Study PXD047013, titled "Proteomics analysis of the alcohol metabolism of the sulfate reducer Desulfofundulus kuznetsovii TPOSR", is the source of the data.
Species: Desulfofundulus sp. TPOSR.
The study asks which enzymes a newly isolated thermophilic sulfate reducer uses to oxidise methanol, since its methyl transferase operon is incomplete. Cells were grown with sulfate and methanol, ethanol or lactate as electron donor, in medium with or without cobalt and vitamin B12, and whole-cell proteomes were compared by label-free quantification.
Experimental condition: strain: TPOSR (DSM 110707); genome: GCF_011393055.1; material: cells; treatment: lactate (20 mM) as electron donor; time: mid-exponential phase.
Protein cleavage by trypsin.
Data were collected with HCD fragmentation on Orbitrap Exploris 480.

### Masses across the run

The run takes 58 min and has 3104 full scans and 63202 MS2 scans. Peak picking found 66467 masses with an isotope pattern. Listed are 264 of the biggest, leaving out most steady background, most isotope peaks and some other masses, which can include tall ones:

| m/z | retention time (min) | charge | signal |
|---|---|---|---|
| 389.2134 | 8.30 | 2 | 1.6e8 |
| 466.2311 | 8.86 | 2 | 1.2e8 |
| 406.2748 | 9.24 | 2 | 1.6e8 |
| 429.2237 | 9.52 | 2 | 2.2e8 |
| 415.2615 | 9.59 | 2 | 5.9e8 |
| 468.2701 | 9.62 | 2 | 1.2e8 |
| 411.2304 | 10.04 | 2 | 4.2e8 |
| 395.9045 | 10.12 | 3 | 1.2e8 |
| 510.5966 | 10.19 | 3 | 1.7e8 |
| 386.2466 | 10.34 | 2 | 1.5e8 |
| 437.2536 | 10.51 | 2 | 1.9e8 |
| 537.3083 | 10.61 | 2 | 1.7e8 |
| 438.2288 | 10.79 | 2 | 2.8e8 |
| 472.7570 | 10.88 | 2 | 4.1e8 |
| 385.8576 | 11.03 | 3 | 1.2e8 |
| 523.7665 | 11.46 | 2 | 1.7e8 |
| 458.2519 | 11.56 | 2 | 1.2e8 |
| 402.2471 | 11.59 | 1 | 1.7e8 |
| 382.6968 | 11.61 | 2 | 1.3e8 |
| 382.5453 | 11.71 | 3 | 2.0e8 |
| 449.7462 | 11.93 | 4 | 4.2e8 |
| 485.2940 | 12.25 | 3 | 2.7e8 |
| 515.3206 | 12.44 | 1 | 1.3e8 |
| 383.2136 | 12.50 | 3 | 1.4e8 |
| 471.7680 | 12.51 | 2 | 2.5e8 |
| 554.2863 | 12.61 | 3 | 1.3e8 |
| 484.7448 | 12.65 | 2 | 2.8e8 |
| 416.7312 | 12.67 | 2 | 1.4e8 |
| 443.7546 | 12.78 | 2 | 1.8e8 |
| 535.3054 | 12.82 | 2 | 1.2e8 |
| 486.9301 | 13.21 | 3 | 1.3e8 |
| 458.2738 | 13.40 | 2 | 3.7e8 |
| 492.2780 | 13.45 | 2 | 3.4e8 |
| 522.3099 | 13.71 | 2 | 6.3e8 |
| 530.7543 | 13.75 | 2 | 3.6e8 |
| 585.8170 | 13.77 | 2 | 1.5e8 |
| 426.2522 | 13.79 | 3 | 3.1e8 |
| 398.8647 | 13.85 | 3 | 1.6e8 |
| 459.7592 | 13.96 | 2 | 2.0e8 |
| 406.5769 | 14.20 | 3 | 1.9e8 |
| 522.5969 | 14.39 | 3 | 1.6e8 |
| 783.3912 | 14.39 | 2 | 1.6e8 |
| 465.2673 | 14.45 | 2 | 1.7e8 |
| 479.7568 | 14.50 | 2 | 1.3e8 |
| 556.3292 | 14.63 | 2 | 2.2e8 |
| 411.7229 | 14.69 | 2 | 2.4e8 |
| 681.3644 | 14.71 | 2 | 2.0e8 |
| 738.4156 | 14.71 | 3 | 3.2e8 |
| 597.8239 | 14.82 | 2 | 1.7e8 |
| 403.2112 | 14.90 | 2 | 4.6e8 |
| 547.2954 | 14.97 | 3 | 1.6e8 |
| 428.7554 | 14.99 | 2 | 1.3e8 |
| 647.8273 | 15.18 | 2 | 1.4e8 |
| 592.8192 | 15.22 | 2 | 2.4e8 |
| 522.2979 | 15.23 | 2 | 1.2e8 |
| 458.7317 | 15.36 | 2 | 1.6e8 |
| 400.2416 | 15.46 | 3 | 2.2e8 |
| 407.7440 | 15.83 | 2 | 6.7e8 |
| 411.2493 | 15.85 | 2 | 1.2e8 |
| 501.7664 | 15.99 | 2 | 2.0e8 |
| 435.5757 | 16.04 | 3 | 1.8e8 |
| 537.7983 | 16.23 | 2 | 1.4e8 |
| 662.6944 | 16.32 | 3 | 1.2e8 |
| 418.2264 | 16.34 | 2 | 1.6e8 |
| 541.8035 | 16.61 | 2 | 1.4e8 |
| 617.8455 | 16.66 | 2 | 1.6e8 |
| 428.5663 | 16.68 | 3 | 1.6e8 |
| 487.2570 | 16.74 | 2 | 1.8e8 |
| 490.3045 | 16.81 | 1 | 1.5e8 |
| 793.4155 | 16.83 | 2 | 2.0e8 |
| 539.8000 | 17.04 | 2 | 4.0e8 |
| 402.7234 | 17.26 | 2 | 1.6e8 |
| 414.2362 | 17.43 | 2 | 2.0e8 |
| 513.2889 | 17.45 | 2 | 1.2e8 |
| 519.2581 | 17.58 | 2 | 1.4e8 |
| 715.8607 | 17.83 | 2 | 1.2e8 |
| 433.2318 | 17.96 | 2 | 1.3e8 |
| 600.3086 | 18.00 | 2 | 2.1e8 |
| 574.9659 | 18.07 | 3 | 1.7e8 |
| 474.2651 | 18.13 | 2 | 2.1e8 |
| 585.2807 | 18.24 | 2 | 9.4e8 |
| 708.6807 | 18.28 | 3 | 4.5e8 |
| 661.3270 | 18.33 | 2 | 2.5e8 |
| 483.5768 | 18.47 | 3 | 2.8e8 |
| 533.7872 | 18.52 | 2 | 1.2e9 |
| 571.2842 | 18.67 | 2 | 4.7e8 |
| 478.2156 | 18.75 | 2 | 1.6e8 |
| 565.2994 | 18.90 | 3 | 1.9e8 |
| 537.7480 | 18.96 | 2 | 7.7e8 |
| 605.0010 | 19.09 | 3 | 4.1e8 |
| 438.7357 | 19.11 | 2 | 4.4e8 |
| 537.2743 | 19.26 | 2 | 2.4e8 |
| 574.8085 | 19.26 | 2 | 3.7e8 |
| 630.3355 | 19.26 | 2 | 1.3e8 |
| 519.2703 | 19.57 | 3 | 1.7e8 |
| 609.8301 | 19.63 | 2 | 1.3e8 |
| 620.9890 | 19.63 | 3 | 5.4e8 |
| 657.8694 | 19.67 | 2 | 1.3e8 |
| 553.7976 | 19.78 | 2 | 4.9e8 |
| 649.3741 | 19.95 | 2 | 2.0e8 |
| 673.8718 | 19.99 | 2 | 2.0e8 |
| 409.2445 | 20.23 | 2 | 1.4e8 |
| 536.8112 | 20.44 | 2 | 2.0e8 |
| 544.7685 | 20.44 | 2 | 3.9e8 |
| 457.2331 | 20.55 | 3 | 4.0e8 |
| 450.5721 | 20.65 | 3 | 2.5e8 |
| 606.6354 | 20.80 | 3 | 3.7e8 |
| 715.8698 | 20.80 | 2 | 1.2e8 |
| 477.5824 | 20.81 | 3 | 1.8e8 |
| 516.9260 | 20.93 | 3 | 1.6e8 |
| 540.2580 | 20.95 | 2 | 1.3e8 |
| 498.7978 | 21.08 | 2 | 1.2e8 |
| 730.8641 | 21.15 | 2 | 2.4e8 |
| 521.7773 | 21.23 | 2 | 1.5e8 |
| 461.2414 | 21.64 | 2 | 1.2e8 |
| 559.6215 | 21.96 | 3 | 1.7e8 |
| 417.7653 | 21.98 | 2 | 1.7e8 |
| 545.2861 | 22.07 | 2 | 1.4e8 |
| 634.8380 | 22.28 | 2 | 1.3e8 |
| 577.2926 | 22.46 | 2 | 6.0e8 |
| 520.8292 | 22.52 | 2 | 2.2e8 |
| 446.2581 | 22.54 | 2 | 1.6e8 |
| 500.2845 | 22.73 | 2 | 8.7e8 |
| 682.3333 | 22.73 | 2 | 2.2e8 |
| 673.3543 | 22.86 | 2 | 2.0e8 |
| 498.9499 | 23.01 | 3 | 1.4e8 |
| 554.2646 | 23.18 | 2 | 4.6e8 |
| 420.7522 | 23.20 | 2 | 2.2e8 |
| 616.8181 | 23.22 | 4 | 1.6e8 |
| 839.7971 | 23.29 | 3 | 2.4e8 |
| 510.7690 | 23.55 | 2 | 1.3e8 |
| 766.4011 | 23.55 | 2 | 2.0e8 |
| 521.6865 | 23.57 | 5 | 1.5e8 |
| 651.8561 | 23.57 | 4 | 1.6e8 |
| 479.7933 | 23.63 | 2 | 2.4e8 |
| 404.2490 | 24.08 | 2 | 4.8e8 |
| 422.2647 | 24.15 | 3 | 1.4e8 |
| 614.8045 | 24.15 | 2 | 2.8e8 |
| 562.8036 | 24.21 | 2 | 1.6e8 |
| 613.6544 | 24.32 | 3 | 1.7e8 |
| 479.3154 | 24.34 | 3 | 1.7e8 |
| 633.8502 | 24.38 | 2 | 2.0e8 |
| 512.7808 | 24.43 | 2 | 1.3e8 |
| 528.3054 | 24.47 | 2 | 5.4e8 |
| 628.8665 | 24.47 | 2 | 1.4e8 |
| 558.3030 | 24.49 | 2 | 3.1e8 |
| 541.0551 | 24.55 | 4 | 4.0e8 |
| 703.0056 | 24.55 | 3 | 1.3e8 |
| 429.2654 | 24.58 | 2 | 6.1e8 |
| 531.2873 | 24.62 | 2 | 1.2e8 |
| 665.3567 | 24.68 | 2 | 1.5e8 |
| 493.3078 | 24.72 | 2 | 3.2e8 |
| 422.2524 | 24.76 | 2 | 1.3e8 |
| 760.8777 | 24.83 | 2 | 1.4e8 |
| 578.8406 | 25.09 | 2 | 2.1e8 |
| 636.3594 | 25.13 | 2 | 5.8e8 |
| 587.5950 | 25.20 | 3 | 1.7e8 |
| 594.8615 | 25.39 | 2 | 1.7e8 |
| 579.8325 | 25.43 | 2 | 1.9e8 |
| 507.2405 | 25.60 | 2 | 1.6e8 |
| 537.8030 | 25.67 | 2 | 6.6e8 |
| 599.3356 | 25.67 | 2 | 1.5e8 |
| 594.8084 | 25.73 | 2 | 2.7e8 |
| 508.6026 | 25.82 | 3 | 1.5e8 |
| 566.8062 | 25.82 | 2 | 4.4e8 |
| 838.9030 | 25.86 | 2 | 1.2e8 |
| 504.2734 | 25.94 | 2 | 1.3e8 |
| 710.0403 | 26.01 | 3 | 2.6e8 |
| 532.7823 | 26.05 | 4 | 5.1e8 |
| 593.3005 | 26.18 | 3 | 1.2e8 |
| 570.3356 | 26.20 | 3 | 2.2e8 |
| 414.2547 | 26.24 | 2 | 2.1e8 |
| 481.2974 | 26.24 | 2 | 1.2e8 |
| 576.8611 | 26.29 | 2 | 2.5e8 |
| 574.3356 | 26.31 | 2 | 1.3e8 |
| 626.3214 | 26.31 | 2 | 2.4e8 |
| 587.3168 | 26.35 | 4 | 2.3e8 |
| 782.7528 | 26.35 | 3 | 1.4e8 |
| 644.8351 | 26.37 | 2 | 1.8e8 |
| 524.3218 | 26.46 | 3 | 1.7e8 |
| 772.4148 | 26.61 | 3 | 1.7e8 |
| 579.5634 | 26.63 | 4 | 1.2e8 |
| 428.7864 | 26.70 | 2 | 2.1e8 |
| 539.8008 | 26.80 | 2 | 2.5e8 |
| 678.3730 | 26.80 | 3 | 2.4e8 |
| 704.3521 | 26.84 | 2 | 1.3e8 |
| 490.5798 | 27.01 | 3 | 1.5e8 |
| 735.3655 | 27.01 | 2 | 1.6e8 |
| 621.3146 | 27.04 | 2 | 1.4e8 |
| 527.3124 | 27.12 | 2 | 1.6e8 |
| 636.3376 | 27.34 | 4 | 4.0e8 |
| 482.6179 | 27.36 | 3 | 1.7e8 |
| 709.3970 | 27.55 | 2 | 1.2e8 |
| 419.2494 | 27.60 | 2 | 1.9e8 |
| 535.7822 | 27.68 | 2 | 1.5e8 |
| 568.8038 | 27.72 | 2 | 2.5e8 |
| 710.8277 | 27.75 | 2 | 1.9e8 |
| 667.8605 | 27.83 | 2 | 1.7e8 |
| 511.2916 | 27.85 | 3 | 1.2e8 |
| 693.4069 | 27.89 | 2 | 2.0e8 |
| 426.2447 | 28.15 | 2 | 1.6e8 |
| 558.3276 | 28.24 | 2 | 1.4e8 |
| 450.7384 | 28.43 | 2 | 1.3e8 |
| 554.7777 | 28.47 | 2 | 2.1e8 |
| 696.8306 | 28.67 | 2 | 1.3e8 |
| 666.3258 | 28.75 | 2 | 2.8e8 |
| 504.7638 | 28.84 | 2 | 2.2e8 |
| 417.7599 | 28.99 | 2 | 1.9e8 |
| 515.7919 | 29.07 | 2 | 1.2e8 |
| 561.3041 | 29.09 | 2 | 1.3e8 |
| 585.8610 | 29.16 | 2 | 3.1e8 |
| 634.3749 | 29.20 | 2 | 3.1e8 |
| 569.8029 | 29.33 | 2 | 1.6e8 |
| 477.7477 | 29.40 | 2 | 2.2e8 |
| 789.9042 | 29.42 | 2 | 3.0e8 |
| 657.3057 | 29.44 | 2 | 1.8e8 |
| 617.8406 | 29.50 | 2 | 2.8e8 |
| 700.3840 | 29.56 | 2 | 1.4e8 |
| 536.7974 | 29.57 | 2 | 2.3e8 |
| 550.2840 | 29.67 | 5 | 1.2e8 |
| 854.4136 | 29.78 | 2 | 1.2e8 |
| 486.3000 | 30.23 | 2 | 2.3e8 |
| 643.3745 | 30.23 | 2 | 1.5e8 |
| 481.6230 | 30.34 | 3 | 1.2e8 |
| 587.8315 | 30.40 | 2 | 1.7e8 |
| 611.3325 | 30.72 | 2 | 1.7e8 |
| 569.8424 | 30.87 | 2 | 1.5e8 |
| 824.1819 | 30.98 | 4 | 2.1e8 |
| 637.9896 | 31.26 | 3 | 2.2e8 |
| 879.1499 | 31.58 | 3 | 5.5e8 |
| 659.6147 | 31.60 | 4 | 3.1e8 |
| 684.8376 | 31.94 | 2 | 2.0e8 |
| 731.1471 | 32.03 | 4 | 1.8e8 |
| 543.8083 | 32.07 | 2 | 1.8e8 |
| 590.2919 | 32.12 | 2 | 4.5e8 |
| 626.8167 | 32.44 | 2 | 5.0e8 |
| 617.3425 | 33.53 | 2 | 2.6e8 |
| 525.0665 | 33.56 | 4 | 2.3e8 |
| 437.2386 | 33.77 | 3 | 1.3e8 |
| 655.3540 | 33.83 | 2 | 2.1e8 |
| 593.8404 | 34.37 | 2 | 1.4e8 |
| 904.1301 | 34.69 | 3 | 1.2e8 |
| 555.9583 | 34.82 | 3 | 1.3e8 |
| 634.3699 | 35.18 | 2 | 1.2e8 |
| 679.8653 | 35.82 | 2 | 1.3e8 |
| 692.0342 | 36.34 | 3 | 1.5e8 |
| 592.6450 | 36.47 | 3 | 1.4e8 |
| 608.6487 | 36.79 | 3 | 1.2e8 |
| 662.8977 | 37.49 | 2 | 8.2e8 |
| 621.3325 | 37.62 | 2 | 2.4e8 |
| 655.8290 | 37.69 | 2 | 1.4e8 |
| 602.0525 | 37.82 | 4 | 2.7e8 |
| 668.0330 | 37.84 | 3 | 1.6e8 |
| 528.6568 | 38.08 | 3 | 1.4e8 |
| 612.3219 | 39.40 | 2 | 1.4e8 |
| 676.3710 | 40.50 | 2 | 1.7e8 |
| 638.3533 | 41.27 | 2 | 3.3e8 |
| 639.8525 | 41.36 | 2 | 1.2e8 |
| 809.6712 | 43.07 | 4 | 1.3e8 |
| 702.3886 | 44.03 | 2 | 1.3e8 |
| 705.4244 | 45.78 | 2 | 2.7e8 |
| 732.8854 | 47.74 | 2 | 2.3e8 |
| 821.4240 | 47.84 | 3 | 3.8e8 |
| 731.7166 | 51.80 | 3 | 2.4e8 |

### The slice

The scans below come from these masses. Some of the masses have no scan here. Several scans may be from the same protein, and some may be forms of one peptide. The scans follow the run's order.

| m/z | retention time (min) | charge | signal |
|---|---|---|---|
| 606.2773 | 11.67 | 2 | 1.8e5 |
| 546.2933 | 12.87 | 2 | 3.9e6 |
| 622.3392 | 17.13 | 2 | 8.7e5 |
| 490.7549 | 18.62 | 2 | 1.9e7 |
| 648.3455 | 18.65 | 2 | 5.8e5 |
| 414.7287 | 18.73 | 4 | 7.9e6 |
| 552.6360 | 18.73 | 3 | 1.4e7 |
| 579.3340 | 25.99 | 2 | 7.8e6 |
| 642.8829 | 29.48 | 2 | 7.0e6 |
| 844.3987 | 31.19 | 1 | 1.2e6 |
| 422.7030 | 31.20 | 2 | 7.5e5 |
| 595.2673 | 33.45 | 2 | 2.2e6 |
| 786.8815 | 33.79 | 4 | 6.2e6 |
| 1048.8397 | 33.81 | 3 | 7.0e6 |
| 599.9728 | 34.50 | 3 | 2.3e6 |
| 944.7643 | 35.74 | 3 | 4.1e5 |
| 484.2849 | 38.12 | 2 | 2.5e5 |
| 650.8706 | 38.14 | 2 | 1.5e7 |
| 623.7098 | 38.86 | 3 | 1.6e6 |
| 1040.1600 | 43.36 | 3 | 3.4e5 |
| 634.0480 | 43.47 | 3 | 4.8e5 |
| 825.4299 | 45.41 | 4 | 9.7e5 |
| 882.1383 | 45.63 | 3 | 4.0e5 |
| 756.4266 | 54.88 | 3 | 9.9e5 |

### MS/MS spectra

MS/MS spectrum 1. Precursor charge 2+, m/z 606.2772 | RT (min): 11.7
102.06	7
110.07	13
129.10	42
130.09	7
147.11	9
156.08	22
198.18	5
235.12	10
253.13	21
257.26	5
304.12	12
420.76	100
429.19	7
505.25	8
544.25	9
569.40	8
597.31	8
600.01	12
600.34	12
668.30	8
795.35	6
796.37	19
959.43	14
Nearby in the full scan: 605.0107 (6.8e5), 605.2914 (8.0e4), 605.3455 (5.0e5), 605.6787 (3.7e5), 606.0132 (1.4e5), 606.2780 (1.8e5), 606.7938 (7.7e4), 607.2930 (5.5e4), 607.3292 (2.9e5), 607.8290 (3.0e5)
Assigned peaks: 156.08 [y(1)], 253.13 [y(2)], 795.35 [y(6)], 505.25 [y(8)(2+)], 304.12 [b(3)], 668.30 [b(6)], 796.37 [b(7)], 959.43 [b(8)], 235.12 [y(2)-18], 429.19 [internal-HQY], 110.07 [immonium H]
Candidate sequences:
1) SDTINHQYPH, probability 0.99
Source protein: Isoleucine--tRNA ligase (ileS, A0A1M6CHS0, Desulfofundulus thermosubterraneus)

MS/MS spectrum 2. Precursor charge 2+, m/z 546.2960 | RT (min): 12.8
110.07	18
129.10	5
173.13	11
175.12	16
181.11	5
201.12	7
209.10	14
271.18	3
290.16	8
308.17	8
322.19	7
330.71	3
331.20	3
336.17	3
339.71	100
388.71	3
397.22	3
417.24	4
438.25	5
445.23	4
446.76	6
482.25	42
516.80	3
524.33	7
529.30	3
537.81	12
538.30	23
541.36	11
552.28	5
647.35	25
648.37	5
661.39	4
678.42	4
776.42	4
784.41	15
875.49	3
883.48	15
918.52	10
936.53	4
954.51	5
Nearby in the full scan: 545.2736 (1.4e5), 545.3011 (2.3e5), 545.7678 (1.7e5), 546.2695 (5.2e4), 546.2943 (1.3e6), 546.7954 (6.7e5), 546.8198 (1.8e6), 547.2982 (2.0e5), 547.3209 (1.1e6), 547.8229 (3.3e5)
Assigned peaks: 175.12 [y(1)], 322.19 [y(2)], 647.35 [y(5)], 784.41 [y(6)], 883.48 [y(7)], 954.51 [y(8)], 209.10 [b(2)], 308.17 [b(3)], 445.23 [b(4)], 290.16 [b(3)-18], 181.11 [a(2)], 417.24 [a(4)], 110.07 [immonium H]
Candidate sequences:
1) HAVHPVEFR, probability 0.99
Source protein: Isoleucine--tRNA ligase (ileS, A0A1M6CHS0, Desulfofundulus thermosubterraneus)

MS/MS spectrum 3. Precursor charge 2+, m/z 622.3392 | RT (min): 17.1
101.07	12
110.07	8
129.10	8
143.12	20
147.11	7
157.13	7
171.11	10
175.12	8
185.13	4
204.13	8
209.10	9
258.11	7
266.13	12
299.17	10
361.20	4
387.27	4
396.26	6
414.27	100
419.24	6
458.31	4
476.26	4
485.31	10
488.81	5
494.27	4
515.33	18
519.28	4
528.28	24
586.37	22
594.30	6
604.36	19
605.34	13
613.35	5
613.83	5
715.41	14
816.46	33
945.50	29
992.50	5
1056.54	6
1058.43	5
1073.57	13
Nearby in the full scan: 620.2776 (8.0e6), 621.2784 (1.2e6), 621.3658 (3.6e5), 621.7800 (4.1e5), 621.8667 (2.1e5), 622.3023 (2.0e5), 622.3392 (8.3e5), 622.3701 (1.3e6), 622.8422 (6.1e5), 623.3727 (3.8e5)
Assigned peaks: 175.12 [y(1)], 387.27 [y(3)], 458.31 [y(4)], 515.33 [y(5)], 586.37 [y(6)], 715.41 [y(7)], 816.46 [y(8)], 945.50 [y(9)], 1073.57 [y(10)], 171.11 [b(2)], 299.17 [b(3)], 1056.54 [y(10)-17], 528.28 [y(10)-18(2+)], 143.12 [a(2)], 613.83 [precursor-17(2+)], 258.11 [internal-QE], 101.07 [immonium Q]
Candidate sequences:
1) AVQETEAGAVIR, probability 0.99
Source protein: MotA/TolQ/ExbB proton channel family protein (GFC01_06540, A0A6N7IS20, Desulfofundulus thermobenzoicus)

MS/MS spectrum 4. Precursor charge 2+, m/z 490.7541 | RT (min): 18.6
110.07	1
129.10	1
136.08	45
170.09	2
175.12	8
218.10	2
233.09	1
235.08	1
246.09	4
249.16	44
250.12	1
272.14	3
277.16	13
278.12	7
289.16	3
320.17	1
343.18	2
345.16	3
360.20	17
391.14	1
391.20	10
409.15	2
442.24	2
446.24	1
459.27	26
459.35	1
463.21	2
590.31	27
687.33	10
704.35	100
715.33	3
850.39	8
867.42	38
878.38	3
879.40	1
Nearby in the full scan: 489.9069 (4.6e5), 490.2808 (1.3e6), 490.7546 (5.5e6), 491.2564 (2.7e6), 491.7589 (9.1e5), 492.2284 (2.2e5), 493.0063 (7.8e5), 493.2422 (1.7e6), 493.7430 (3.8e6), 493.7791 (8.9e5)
Assigned peaks: 175.12 [y(1)], 289.16 [y(2)], 360.20 [y(3)], 459.27 [y(4)], 590.31 [y(5)], 704.35 [y(6)], 867.42 [y(7)], 277.16 [b(2)], 391.20 [b(3)], 272.14 [y(2)-17], 343.18 [y(3)-17], 442.24 [y(4)-17], 687.33 [y(6)-17], 850.39 [y(7)-17], 249.16 [a(2)], 218.10 [internal-NM-28], 246.09 [internal-NM], 250.12 [internal-YN-28], 278.12 [internal-YN], 345.16 [internal-NMV], 409.15 [internal-YNM], 136.08 [immonium Y]
Candidate sequences:
1) IYNMVANR, probability 0.99
Source protein: Isoleucine--tRNA ligase (ileS, A0A1M6CHS0, Desulfofundulus thermosubterraneus)

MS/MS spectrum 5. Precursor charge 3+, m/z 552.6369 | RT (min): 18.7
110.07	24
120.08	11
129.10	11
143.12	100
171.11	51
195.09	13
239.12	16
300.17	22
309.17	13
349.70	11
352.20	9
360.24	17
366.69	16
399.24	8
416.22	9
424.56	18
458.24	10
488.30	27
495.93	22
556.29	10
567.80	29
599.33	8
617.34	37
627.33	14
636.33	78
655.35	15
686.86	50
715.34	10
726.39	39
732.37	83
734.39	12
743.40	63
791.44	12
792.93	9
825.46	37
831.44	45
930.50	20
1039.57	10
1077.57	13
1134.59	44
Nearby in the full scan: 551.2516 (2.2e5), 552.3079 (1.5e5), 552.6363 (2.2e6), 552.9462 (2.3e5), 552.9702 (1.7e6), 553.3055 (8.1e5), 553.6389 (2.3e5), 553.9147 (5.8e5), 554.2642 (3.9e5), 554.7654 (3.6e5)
Assigned peaks: 360.24 [y(3)], 488.30 [y(4)], 617.34 [y(5)], 309.17 [y(5)(2+)], 732.37 [y(6)], 366.69 [y(6)(2+)], 831.44 [y(7)], 416.22 [y(7)(2+)], 930.50 [y(8)], 1077.57 [y(9)], 1134.59 [y(10)], 567.80 [y(10)(2+)], 636.33 [y(11)(2+)], 686.86 [y(12)(2+)], 458.24 [y(12)(3+)], 743.40 [y(13)(2+)], 495.93 [y(13)(3+)], 792.93 [y(14)(2+)], 171.11 [b(2)], 726.39 [b(7)], 825.46 [b(8)], 1039.57 [b(10)], 129.10 [y(1)-18], 599.33 [y(5)-18], 300.17 [y(5)-18(2+)], 715.34 [y(6)-17], 627.33 [y(11)-18(2+)], 734.39 [y(13)-18(2+)], 143.12 [a(2)], 195.09 [internal-HG], 239.12 [internal-TH], 352.20 [internal-LTH], 110.07 [immonium H], 120.08 [immonium F]
Candidate sequences:
1) AVLTHGFVVDEQGRK, probability 0.99
Source protein: Isoleucine--tRNA ligase (ileS, A0A1M6CHS0, Desulfofundulus thermosubterraneus)

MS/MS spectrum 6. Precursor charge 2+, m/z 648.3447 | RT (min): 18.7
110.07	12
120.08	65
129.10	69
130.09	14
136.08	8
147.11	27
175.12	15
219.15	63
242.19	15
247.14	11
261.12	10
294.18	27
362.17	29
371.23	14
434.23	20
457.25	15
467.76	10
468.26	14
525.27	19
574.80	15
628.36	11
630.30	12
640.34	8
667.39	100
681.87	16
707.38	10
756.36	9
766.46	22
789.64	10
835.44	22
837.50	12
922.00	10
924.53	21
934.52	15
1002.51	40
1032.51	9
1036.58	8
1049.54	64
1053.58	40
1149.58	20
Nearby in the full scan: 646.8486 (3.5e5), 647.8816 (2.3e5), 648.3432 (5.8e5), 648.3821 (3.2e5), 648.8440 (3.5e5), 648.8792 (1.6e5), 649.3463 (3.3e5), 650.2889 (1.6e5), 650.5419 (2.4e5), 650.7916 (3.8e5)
Assigned peaks: 147.11 [y(1)], 294.18 [y(2)], 707.38 [y(5)], 835.44 [y(6)], 934.52 [y(7)], 467.76 [y(7)(2+)], 1049.54 [y(8)], 525.27 [y(8)(2+)], 574.80 [y(9)(2+)], 247.14 [b(2)], 362.17 [b(3)], 1002.51 [b(8)], 1149.58 [b(9)], 129.10 [y(1)-18], 130.09 [y(1)-17], 1032.51 [y(8)-17], 219.15 [a(2)], 120.08 [immonium F]
Candidate sequences:
1) FVDVQRQEFK, probability 0.99
Source protein: Isoleucine--tRNA ligase (ileS, A0A1M6CHS0, Desulfofundulus thermosubterraneus)

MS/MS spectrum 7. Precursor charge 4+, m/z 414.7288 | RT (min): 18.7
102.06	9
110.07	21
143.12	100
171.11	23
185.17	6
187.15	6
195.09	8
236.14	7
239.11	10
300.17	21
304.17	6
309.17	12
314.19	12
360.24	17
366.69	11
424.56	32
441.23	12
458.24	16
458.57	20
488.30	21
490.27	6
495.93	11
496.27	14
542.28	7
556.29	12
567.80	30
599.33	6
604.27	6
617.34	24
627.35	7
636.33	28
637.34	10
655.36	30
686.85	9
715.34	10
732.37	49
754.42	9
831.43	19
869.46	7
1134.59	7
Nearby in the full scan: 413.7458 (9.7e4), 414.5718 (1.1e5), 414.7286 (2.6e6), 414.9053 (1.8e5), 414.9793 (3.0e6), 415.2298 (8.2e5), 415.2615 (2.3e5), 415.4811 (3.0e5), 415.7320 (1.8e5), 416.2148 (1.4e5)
Same neutral mass as scan 5, in a different charge state and at about the same time. Recurring here: that scan's y(6)(2+), y(7), y(10), y(10)(2+), y(11)(2+), y(12)(2+), y(12)(3+) and y(13)(3+).
Assigned peaks: 360.24 [y(3)], 488.30 [y(4)], 617.34 [y(5)], 309.17 [y(5)(2+)], 732.37 [y(6)], 366.69 [y(6)(2+)], 831.43 [y(7)], 1134.59 [y(10)], 567.80 [y(10)(2+)], 636.33 [y(11)(2+)], 424.56 [y(11)(3+)], 686.85 [y(12)(2+)], 458.24 [y(12)(3+)], 495.93 [y(13)(3+)], 171.11 [b(2)], 236.14 [y(4)-17(2+)], 599.33 [y(5)-18], 300.17 [y(5)-18(2+)], 715.34 [y(6)-17], 143.12 [a(2)], 195.09 [internal-HG], 239.11 [internal-TH], 304.17 [internal-GFV], 441.23 [internal-HGFV], 102.06 [immonium E], 110.07 [immonium H], 458.57 [y(12)(3+)+i], 496.27 [y(13)(3+)+i]
Candidate sequences:
1) AVLTHGFVVDEQGRK, probability 0.99
Source protein: Isoleucine--tRNA ligase (ileS, A0A1M6CHS0, Desulfofundulus thermosubterraneus)

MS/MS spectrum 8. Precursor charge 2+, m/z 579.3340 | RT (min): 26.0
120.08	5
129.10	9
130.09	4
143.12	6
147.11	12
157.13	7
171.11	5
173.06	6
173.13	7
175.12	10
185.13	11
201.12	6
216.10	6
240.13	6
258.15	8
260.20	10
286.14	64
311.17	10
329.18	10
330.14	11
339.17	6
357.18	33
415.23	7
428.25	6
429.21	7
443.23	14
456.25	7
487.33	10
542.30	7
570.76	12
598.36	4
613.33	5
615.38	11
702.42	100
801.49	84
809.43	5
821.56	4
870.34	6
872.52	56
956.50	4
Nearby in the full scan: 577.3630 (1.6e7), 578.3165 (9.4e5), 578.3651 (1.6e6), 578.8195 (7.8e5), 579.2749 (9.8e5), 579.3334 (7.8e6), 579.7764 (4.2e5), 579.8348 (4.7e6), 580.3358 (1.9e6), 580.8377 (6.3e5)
Assigned peaks: 147.11 [y(1)], 260.20 [y(2)], 487.33 [y(4)], 615.38 [y(5)], 702.42 [y(6)], 801.49 [y(7)], 872.52 [y(8)], 173.06 [b(2)], 286.14 [b(3)], 357.18 [b(4)], 456.25 [b(5)], 129.10 [y(1)-18], 130.09 [y(1)-17], 598.36 [y(5)-17], 428.25 [y(8)-17(2+)], 339.17 [b(4)-18], 258.15 [a(3)], 329.18 [a(4)], 143.12 [internal-AV-28], 157.13 [internal-LA-28], 171.11 [internal-AV], 185.13 [internal-LA], 216.10 [internal-SQ], 330.14 [internal-SQN], 443.23 [internal-SQNI]
Candidate sequences:
1) GDLAVSQNILK, probability 0.99
Source protein: Isoleucine--tRNA ligase (ileS, A0A1M6CHS0, Desulfofundulus thermosubterraneus)

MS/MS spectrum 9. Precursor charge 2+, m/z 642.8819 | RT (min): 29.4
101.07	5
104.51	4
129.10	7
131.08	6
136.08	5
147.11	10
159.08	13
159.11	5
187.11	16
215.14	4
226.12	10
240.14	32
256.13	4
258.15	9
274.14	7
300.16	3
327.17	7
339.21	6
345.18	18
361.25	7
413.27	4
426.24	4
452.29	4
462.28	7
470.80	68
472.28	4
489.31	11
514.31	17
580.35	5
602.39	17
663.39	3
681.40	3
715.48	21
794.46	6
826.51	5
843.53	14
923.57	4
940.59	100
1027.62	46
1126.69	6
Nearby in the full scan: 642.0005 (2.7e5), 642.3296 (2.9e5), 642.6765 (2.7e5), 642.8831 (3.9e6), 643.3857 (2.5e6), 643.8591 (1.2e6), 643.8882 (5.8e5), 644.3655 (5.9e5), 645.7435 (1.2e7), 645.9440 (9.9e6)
Assigned peaks: 147.11 [y(1)], 361.25 [y(3)], 489.31 [y(4)], 602.39 [y(5)], 715.48 [y(6)], 843.53 [y(7)], 940.59 [y(8)], 470.80 [y(8)(2+)], 1027.62 [y(9)], 514.31 [y(9)(2+)], 1126.69 [y(10)], 159.08 [b(2)], 258.15 [b(3)], 345.18 [b(4)], 129.10 [y(1)-18], 472.28 [y(4)-17], 826.51 [y(7)-17], 413.27 [y(7)-18(2+)], 923.57 [y(8)-17], 462.28 [y(8)-17(2+)], 240.14 [b(3)-18], 327.17 [b(4)-18], 131.08 [a(2)], 159.11 [internal-SV-28], 187.11 [internal-SV], 215.14 [internal-TL], 226.12 [internal-PQ], 256.13 [internal-SVS-18], 274.14 [internal-SVS], 339.21 [internal-PQL], 426.24 [internal-SPQL], 452.29 [internal-PQLL], 580.35 [internal-PQLLQ], 681.40 [internal-PQLLQT], 101.07 [immonium Q]
Candidate sequences:
1) ASVSPQLLQTLK, probability 0.99
Source protein: Cell division topological specificity factor (minE, A0A1M6FJA8, Desulfofundulus thermosubterraneus)

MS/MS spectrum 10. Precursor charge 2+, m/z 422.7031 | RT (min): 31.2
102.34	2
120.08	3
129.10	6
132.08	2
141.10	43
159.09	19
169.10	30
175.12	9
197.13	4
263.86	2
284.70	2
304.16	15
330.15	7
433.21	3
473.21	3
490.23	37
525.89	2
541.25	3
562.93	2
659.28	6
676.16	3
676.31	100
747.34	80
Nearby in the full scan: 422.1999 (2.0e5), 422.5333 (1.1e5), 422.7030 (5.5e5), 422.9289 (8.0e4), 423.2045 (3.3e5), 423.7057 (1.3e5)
Assigned peaks: 175.12 [y(1)], 304.16 [y(2)], 433.21 [y(3)], 490.23 [y(4)], 676.31 [y(5)], 747.34 [y(6)], 169.10 [b(2)], 541.25 [b(5)], 473.21 [y(4)-17], 659.28 [y(5)-17], 330.15 [y(5)-17(2+)], 141.10 [a(2)], 159.09 [immonium W]
Candidate sequences:
1) PAWGEER, probability 0.99
Source protein: Isoleucine--tRNA ligase (ileS, A0A1M6CHS0, Desulfofundulus thermosubterraneus)

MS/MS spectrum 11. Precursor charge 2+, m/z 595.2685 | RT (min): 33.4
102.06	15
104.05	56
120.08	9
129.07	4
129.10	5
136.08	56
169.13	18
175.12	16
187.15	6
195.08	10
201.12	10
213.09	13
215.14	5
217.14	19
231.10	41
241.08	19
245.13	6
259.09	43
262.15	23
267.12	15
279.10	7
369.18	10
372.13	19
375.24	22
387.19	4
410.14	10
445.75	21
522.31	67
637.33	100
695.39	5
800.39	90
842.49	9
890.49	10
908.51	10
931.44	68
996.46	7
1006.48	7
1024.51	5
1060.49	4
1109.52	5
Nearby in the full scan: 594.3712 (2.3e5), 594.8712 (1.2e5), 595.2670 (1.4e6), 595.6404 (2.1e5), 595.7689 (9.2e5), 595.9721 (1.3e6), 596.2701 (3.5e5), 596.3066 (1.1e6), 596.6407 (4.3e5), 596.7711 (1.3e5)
Assigned peaks: 175.12 [y(1)], 262.15 [y(2)], 375.24 [y(3)], 522.31 [y(4)], 637.33 [y(5)], 800.39 [y(6)], 931.44 [y(7)], 1060.49 [y(8)], 259.09 [b(2)], 241.08 [b(2)-18], 372.13 [b(3)-18], 102.06 [a(1)], 231.10 [a(2)], 201.12 [internal-LS], 279.10 [internal-YD], 410.14 [internal-MYD], 104.05 [immonium M], 120.08 [immonium F], 136.08 [immonium Y]
Candidate sequences:
1) EEMYDFLSR, probability 0.99
Source protein: Isoleucine--tRNA ligase (ileS, A0A1M6CHS0, Desulfofundulus thermosubterraneus)

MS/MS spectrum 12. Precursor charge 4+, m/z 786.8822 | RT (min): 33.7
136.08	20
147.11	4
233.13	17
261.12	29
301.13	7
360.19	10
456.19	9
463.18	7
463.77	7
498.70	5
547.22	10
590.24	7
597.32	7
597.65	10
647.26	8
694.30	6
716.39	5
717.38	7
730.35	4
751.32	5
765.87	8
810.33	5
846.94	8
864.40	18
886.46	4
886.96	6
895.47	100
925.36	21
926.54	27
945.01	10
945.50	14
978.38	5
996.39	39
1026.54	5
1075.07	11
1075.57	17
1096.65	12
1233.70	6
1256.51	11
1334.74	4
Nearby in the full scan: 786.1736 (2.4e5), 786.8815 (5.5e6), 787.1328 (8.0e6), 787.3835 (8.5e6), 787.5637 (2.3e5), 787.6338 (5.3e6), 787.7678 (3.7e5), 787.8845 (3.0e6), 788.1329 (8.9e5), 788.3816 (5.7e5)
Assigned peaks: 147.11 [y(1)], 716.39 [y(6)], 926.54 [y(8)], 463.77 [y(8)(2+)], 1096.65 [y(10)], 1233.70 [y(11)], 1334.74 [y(12)], 846.94 [y(15)(2+)], 895.47 [y(16)(2+)], 597.32 [y(16)(3+)], 945.01 [y(17)(2+)], 1026.54 [y(18)(2+)], 1075.07 [y(19)(2+)], 301.13 [b(2)], 590.24 [b(5)], 647.26 [b(6)], 810.33 [b(7)], 925.36 [b(8)], 463.18 [b(8)(2+)], 996.39 [b(9)], 498.70 [b(9)(2+)], 547.22 [b(10)(2+)], 1256.51 [b(11)], 886.46 [y(16)-18(2+)], 886.96 [y(16)-17(2+)], 978.38 [b(9)-18], 233.13 [internal-PY-28], 261.12 [internal-PY], 360.19 [internal-PYV], 456.19 [internal-PGWD], 694.30 [internal-PGWDTH], 136.08 [immonium Y], 597.65 [y(16)(3+)+i], 945.50 [y(17)(2+)+i]
Candidate sequences:
1) YHSMAGYDAPYVPGWDTHGLPIEQQAIK, probability 0.99
Source protein: Isoleucine--tRNA ligase (ileS, A0A1M6CHS0, Desulfofundulus thermosubterraneus)

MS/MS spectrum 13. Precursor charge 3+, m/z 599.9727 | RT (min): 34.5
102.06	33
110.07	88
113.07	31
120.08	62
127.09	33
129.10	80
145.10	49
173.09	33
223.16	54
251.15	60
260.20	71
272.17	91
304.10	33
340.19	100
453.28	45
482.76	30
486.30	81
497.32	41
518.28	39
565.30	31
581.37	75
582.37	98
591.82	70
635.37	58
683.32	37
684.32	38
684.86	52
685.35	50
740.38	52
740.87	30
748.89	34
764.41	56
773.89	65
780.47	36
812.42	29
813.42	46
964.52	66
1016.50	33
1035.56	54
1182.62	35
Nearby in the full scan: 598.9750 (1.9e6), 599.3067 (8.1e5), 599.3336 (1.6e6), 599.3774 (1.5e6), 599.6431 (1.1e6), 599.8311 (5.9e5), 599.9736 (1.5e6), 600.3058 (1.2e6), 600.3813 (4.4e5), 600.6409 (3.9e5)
Assigned peaks: 635.37 [y(5)], 764.41 [y(6)], 964.52 [y(8)], 482.76 [y(8)(2+)], 1035.56 [y(9)], 518.28 [y(9)(2+)], 1182.62 [y(10)], 591.82 [y(10)(2+)], 684.86 [y(11)(2+)], 748.89 [y(12)(2+)], 813.42 [y(13)(2+)], 173.09 [b(2)], 129.10 [y(1)-18], 740.38 [y(12)-17(2+)], 145.10 [a(2)], 102.06 [immonium E], 120.08 [immonium F]
Candidate sequences:
1) ATEQWFASIEGFRQK, probability 0.99
Source protein: Isoleucine--tRNA ligase (ileS, A0A1M6CHS0, Desulfofundulus thermosubterraneus)

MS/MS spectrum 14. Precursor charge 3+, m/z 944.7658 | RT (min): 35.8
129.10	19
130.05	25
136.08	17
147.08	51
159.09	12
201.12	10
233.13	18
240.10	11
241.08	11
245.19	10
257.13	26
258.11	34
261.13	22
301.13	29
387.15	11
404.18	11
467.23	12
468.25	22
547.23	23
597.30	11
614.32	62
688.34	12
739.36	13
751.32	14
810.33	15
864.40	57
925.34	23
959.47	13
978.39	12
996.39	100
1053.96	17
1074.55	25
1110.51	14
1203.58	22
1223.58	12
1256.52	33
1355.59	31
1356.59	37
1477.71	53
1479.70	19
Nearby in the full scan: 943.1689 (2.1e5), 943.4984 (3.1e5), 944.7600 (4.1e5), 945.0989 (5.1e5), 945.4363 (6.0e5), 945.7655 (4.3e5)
Against scan 12, the neutral mass is about 312.22 Da lighter. Shared peaks include scan 12's b(2), b(7), b(8), b(9), b(10)(2+) and b(11). Moved by the same mass, divided by the ion's charge: scan 12's y(8) to 614.32 (y(5) here), y(16)(2+) to 739.36 (y(13)(2+) here).
Assigned peaks: 147.08 [y(1)], 404.18 [y(3)], 614.32 [y(5)], 1477.71 [y(13)], 739.36 [y(13)(2+)], 301.13 [b(2)], 810.33 [b(7)], 925.34 [b(8)], 996.39 [b(9)], 547.23 [b(10)(2+)], 1256.52 [b(11)], 1355.59 [b(12)], 130.05 [y(1)-17], 257.13 [y(2)-18], 258.11 [y(2)-17], 387.15 [y(3)-17], 597.30 [y(5)-17], 978.39 [b(9)-18], 233.13 [internal-PY-28], 261.13 [internal-PY], 468.25 [internal-PIEQ], 136.08 [immonium Y], 159.09 [immonium W], 1356.59 [b(12)+i]
Candidate sequences:
1) YHSMAGYDAPYVPGWDTHGLPIEQQ, probability 0.90
Source protein: Isoleucine--tRNA ligase (ileS, A0A1M6CHS0, Desulfofundulus thermosubterraneus)

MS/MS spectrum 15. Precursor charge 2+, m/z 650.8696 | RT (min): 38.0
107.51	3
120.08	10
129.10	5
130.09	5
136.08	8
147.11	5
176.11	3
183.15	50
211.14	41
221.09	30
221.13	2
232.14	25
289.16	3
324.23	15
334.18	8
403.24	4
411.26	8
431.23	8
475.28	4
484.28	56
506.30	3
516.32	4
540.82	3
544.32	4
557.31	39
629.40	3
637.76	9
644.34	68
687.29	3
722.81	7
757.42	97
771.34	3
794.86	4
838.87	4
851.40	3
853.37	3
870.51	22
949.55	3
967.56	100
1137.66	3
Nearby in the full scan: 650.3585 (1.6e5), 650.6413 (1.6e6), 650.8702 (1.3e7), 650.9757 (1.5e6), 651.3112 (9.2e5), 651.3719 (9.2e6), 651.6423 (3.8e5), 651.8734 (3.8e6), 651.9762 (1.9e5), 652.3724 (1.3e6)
Assigned peaks: 232.14 [y(2)], 557.31 [y(5)], 644.34 [y(6)], 757.42 [y(7)], 870.51 [y(8)], 967.56 [y(9)], 484.28 [y(9)(2+)], 540.82 [y(10)(2+)], 1137.66 [y(11)], 221.09 [b(2)], 334.18 [b(3)], 431.23 [b(4)], 544.32 [b(5)], 949.55 [y(9)-18], 475.28 [y(9)-18(2+)], 516.32 [a(5)], 183.15 [internal-LP-28], 211.14 [internal-LP], 324.23 [internal-LPI], 411.26 [internal-PILS], 136.08 [immonium Y]
Candidate sequences:
1) YGLPILSPIDGR, probability 0.99
Source protein: Isoleucine--tRNA ligase (ileS, A0A1M6CHS0, Desulfofundulus thermosubterraneus)

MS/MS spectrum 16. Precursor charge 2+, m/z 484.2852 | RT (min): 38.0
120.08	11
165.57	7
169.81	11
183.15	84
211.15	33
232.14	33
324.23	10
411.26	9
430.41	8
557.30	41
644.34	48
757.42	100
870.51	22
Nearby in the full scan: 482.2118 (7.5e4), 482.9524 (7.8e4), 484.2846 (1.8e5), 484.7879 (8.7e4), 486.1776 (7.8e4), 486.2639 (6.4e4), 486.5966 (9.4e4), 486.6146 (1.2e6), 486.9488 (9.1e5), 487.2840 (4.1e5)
Compared with scan 15, the neutral mass is about 333.17 Da lighter. The two peak together, so the shorter may have broken off the longer in the ion source. Recurring here: that scan's y(2), y(5), y(6), y(7) and y(8). Moved by the same mass: that scan's b(5) to 211.15 (b(2) here).
Assigned peaks: 232.14 [y(2)], 557.30 [y(5)], 644.34 [y(6)], 757.42 [y(7)], 870.51 [y(8)], 211.15 [b(2)], 324.23 [b(3)], 411.26 [b(4)], 183.15 [a(2)]
Candidate sequences:
1) PILSPIDGR, probability 0.99
Source protein: Isoleucine--tRNA ligase (ileS, A0A1M6CHS0, Desulfofundulus thermosubterraneus)

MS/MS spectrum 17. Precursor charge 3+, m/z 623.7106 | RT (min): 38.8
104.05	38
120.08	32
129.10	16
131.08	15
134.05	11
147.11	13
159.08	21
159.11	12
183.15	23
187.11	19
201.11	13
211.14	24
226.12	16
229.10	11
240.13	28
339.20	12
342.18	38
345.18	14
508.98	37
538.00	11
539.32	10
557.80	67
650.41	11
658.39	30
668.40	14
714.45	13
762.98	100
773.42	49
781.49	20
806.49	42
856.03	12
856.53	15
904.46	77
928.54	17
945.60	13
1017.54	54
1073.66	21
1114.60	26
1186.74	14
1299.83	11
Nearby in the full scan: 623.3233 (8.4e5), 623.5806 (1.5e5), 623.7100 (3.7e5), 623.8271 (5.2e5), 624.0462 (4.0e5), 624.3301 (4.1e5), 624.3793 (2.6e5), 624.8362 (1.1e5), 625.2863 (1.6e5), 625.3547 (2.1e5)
Against scan 9, this peptide measures about 584.36 Da heavier. The peaks in common include scan 9's b(2), b(4) and y(1). Shifted by that mass, divided by the ion's charge: that scan's y(3) to 945.60 (y(8) here), y(4) to 1073.66 (y(9) here), y(5) to 1186.74 (y(10) here), y(6) to 1299.83 (y(11) here), y(8)(2+) to 762.98 (y(13)(2+) here).
Assigned peaks: 147.11 [y(1)], 945.60 [y(8)], 1073.66 [y(9)], 1186.74 [y(10)], 1299.83 [y(11)], 714.45 [y(12)(2+)], 762.98 [y(13)(2+)], 806.49 [y(14)(2+)], 538.00 [y(14)(3+)], 856.03 [y(15)(2+)], 159.08 [b(2)], 345.18 [b(4)], 129.10 [y(1)-18], 240.13 [b(3)-18], 131.08 [a(2)], 339.20 [internal-PQL], 856.53 [y(15)(2+)+i]
Candidate sequences:
1) ASVSPQLLQTLKTELIK, probability 0.99
Source protein: Cell division topological specificity factor (minE, A0A1M6FJA8, Desulfofundulus thermosubterraneus)
Probably mixed in: MPLMDGLEALR, 2+, precursor 623.32. Ions: 229.10 [b(2)], 342.18 [b(3)], 658.39 [y(6)], 773.42 [y(7)], 904.46 [y(8)], 1017.54 [y(9)], 1114.60 [y(10)]

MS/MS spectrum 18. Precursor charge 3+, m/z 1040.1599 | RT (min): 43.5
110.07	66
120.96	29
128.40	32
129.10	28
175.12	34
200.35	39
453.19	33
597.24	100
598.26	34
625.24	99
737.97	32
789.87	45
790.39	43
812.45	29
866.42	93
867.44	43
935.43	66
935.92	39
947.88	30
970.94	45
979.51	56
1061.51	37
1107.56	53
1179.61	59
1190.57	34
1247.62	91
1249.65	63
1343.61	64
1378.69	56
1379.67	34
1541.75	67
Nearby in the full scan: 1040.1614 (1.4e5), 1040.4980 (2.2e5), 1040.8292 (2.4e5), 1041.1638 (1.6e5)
Assigned peaks: 175.12 [y(1)], 866.42 [y(8)], 979.51 [y(9)], 1107.56 [y(10)], 1249.65 [y(12)], 1378.69 [y(13)], 1541.75 [y(14)], 1247.62 [y(22)(2+)], 625.24 [b(5)], 1343.61 [b(11)], 935.43 [b(15)(2+)], 970.94 [b(16)(2+)], 1190.57 [y(21)-17(2+)], 597.24 [a(5)], 453.19 [internal-WEH], 110.07 [immonium H]
Candidate sequences:
1) GDWEHPYLTLMPHYEAAQIGVFGEMAR, probability 0.90
Source protein: Isoleucine--tRNA ligase (ileS, A0A1M6CHS0, Desulfofundulus thermosubterraneus)

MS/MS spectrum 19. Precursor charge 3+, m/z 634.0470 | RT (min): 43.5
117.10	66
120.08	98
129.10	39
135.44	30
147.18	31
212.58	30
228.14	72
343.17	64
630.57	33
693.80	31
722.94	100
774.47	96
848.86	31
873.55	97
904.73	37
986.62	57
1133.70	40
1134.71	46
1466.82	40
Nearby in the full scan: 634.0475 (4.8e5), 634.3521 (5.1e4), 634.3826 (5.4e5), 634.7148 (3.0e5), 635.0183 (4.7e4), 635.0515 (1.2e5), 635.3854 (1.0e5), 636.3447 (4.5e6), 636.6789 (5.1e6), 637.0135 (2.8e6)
Assigned peaks: 774.47 [y(7)], 873.55 [y(8)], 986.62 [y(9)], 1133.70 [y(10)], 722.94 [y(13)(2+)], 129.10 [y(1)-18], 120.08 [immonium F], 1134.71 [y(10)+i]
Candidate sequences:
1) ARDLPTIFIVSAVELKK, probability 0.90
Source protein: Isoleucine--tRNA ligase (ileS, A0A1M6CHS0, Desulfofundulus thermosubterraneus)

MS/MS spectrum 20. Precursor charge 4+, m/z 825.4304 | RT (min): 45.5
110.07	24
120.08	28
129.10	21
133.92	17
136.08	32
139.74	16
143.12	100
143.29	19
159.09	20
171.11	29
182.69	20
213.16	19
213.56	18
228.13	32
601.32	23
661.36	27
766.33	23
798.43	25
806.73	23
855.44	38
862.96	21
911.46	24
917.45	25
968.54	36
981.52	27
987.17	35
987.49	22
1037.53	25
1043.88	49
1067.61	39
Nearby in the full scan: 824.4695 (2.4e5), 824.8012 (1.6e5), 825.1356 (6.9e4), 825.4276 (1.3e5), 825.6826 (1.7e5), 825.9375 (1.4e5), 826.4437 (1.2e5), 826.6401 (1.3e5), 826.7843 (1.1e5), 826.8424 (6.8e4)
Assigned peaks: 661.36 [y(5)], 798.43 [y(6)], 855.44 [y(7)], 968.54 [y(8)], 1067.61 [y(9)], 862.96 [y(16)(2+)], 171.11 [b(2)], 228.13 [b(3)], 917.45 [b(17)(2+)], 143.12 [a(2)], 213.16 [internal-VL], 110.07 [immonium H], 120.08 [immonium F], 159.09 [immonium W]
Candidate sequences:
1) AVGLNDWTIKEEFAGSDLEGVVLGHPFIER, probability 0.90
Source protein: Isoleucine--tRNA ligase (ileS, A0A1M6CHS0, Desulfofundulus thermosubterraneus)

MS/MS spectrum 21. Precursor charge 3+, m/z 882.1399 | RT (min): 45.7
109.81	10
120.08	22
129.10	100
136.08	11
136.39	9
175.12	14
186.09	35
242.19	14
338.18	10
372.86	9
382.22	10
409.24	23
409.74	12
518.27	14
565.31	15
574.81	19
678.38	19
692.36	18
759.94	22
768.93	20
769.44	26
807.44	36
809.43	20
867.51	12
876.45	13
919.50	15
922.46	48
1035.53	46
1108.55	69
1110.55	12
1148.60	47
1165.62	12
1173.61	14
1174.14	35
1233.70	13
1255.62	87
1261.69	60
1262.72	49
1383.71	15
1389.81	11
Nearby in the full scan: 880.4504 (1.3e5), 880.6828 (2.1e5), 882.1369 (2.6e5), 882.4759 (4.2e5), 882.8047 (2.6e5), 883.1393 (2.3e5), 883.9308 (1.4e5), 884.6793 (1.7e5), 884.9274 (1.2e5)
Assigned peaks: 175.12 [y(1)], 338.18 [y(2)], 565.31 [y(4)], 678.38 [y(5)], 807.44 [y(6)], 922.46 [y(7)], 1108.55 [y(8)], 1255.62 [y(9)], 1383.71 [y(10)], 692.36 [y(10)(2+)], 1173.61 [y(18)(2+)], 186.09 [b(2)], 809.43 [b(7)], 1035.53 [b(9)], 518.27 [b(9)(2+)], 1148.60 [b(10)], 574.81 [b(10)(2+)], 1261.69 [b(11)], 1389.81 [b(12)], 768.93 [b(13)(2+)], 919.50 [b(15)(2+)], 759.94 [b(13)-18(2+)], 1233.70 [a(11)], 876.45 [precursor-17(3+)], 242.19 [internal-LK], 120.08 [immonium F], 136.08 [immonium Y], 769.44 [b(13)(2+)+i]
Candidate sequences:
1) ANLPQREPEILKFWDEINIYR, probability 0.99
Source protein: Isoleucine--tRNA ligase (ileS, A0A1M6CHS0, Desulfofundulus thermosubterraneus)

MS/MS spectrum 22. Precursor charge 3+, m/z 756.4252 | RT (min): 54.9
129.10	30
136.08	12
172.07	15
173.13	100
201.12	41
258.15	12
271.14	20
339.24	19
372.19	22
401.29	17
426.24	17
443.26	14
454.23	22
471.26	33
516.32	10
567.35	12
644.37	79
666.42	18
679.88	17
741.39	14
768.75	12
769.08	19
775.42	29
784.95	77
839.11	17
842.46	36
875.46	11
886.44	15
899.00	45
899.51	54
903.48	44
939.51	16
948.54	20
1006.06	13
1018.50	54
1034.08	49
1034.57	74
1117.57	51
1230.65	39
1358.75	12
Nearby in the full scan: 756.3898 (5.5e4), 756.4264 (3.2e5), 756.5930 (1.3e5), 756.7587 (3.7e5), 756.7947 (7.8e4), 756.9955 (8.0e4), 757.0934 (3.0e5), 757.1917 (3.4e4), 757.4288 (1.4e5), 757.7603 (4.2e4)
Assigned peaks: 401.29 [y(3)], 516.32 [y(4)], 644.37 [y(6)], 775.42 [y(7)], 903.48 [y(8)], 899.00 [y(16)(2+)], 948.54 [y(17)(2+)], 1034.08 [y(19)(2+)], 201.12 [b(2)], 258.15 [b(3)], 372.19 [b(4)], 471.26 [b(5)], 886.44 [y(8)-17], 454.23 [b(5)-17], 173.13 [a(2)], 443.26 [a(5)], 172.07 [internal-GN], 271.14 [internal-GNV], 339.24 [internal-PLK], 899.51 [y(16)(2+)+i]
Candidate sequences:
1) SLGNVVDPLKVIQ[+0.9840]QMGADILR, probability 0.80
Source protein: a variant or close relative of Isoleucine--tRNA ligase (ileS, A0A1M6CHS0, Desulfofundulus thermosubterraneus), if the peptide is right

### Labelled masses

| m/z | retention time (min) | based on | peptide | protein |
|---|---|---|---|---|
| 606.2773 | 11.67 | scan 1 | SDTINHQYPH | ileS |
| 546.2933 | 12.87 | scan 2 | HAVHPVEFR | ileS |
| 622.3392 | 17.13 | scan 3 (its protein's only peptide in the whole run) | AVQETEAGAVIR | MotA/TolQ/ExbB proton channel family protein (A0A6N7IS20) (rests on one peptide) |
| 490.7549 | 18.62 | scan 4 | IYNMVANR | ileS |
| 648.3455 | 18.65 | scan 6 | FVDVQRQEFK | ileS |
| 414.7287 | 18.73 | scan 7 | AVLTHGFVVDEQGRK | ileS |
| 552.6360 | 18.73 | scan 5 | AVLTHGFVVDEQGRK | ileS |
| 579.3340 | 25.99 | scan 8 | GDLAVSQNILK | ileS |
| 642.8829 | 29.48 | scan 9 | ASVSPQLLQTLK | minE |
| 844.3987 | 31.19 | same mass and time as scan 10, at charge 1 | PAWGEER | ileS |
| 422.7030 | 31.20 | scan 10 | PAWGEER | ileS |
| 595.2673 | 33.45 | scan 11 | EEMYDFLSR | ileS |
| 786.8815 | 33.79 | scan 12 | YHSMAGYDAPYVPGWDTHGLPIEQQAIK | ileS |
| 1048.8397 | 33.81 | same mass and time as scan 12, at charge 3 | YHSMAGYDAPYVPGWDTHGLPIEQQAIK | ileS |
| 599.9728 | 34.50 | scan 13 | ATEQWFASIEGFRQK | ileS |
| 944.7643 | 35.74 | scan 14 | YHSMAGYDAPYVPGWDTHGLPIEQQ | ileS |
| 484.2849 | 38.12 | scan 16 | PILSPIDGR | ileS |
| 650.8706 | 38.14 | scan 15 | YGLPILSPIDGR | ileS |
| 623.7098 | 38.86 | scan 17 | ASVSPQLLQTLKTELIK | minE |
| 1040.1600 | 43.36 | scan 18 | GDWEHPYLTLMPHYEAAQIGVFGEMAR | ileS |
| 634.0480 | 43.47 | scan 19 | ARDLPTIFIVSAVELKK | ileS |
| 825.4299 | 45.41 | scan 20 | AVGLNDWTIKEEFAGSDLEGVVLGHPFIER | ileS |
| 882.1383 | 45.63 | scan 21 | ANLPQREPEILKFWDEINIYR | ileS |
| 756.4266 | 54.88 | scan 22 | SLGNVVDPLKVIQ[+0.9840]QMGADILR (uncertain) | a variant or close relative of ileS, if the peptide is right |

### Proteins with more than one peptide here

- Scans 1, 2, 4, 5, 6, 7, 8, 10, 11, 12, 13, 14, 15, 16, 18, 19, 20 and 21: 17 peptides of Isoleucine--tRNA ligase (ileS, A0A1M6CHS0, Desulfofundulus thermosubterraneus). These scans cover residues 18-38, 80-107, 114-122, 132-141, 147-173, 275-304, 340-351, 386-395, 407-421, 433-447, 584-598, 632-642 and 841-866 of its 931 residues. Scan 22 may belong here too.
- Scans 9 and 17: 2 peptides of Cell division topological specificity factor (minE, A0A1M6FJA8, Desulfofundulus thermosubterraneus). These scans cover residues 33-49 of its 95 residues.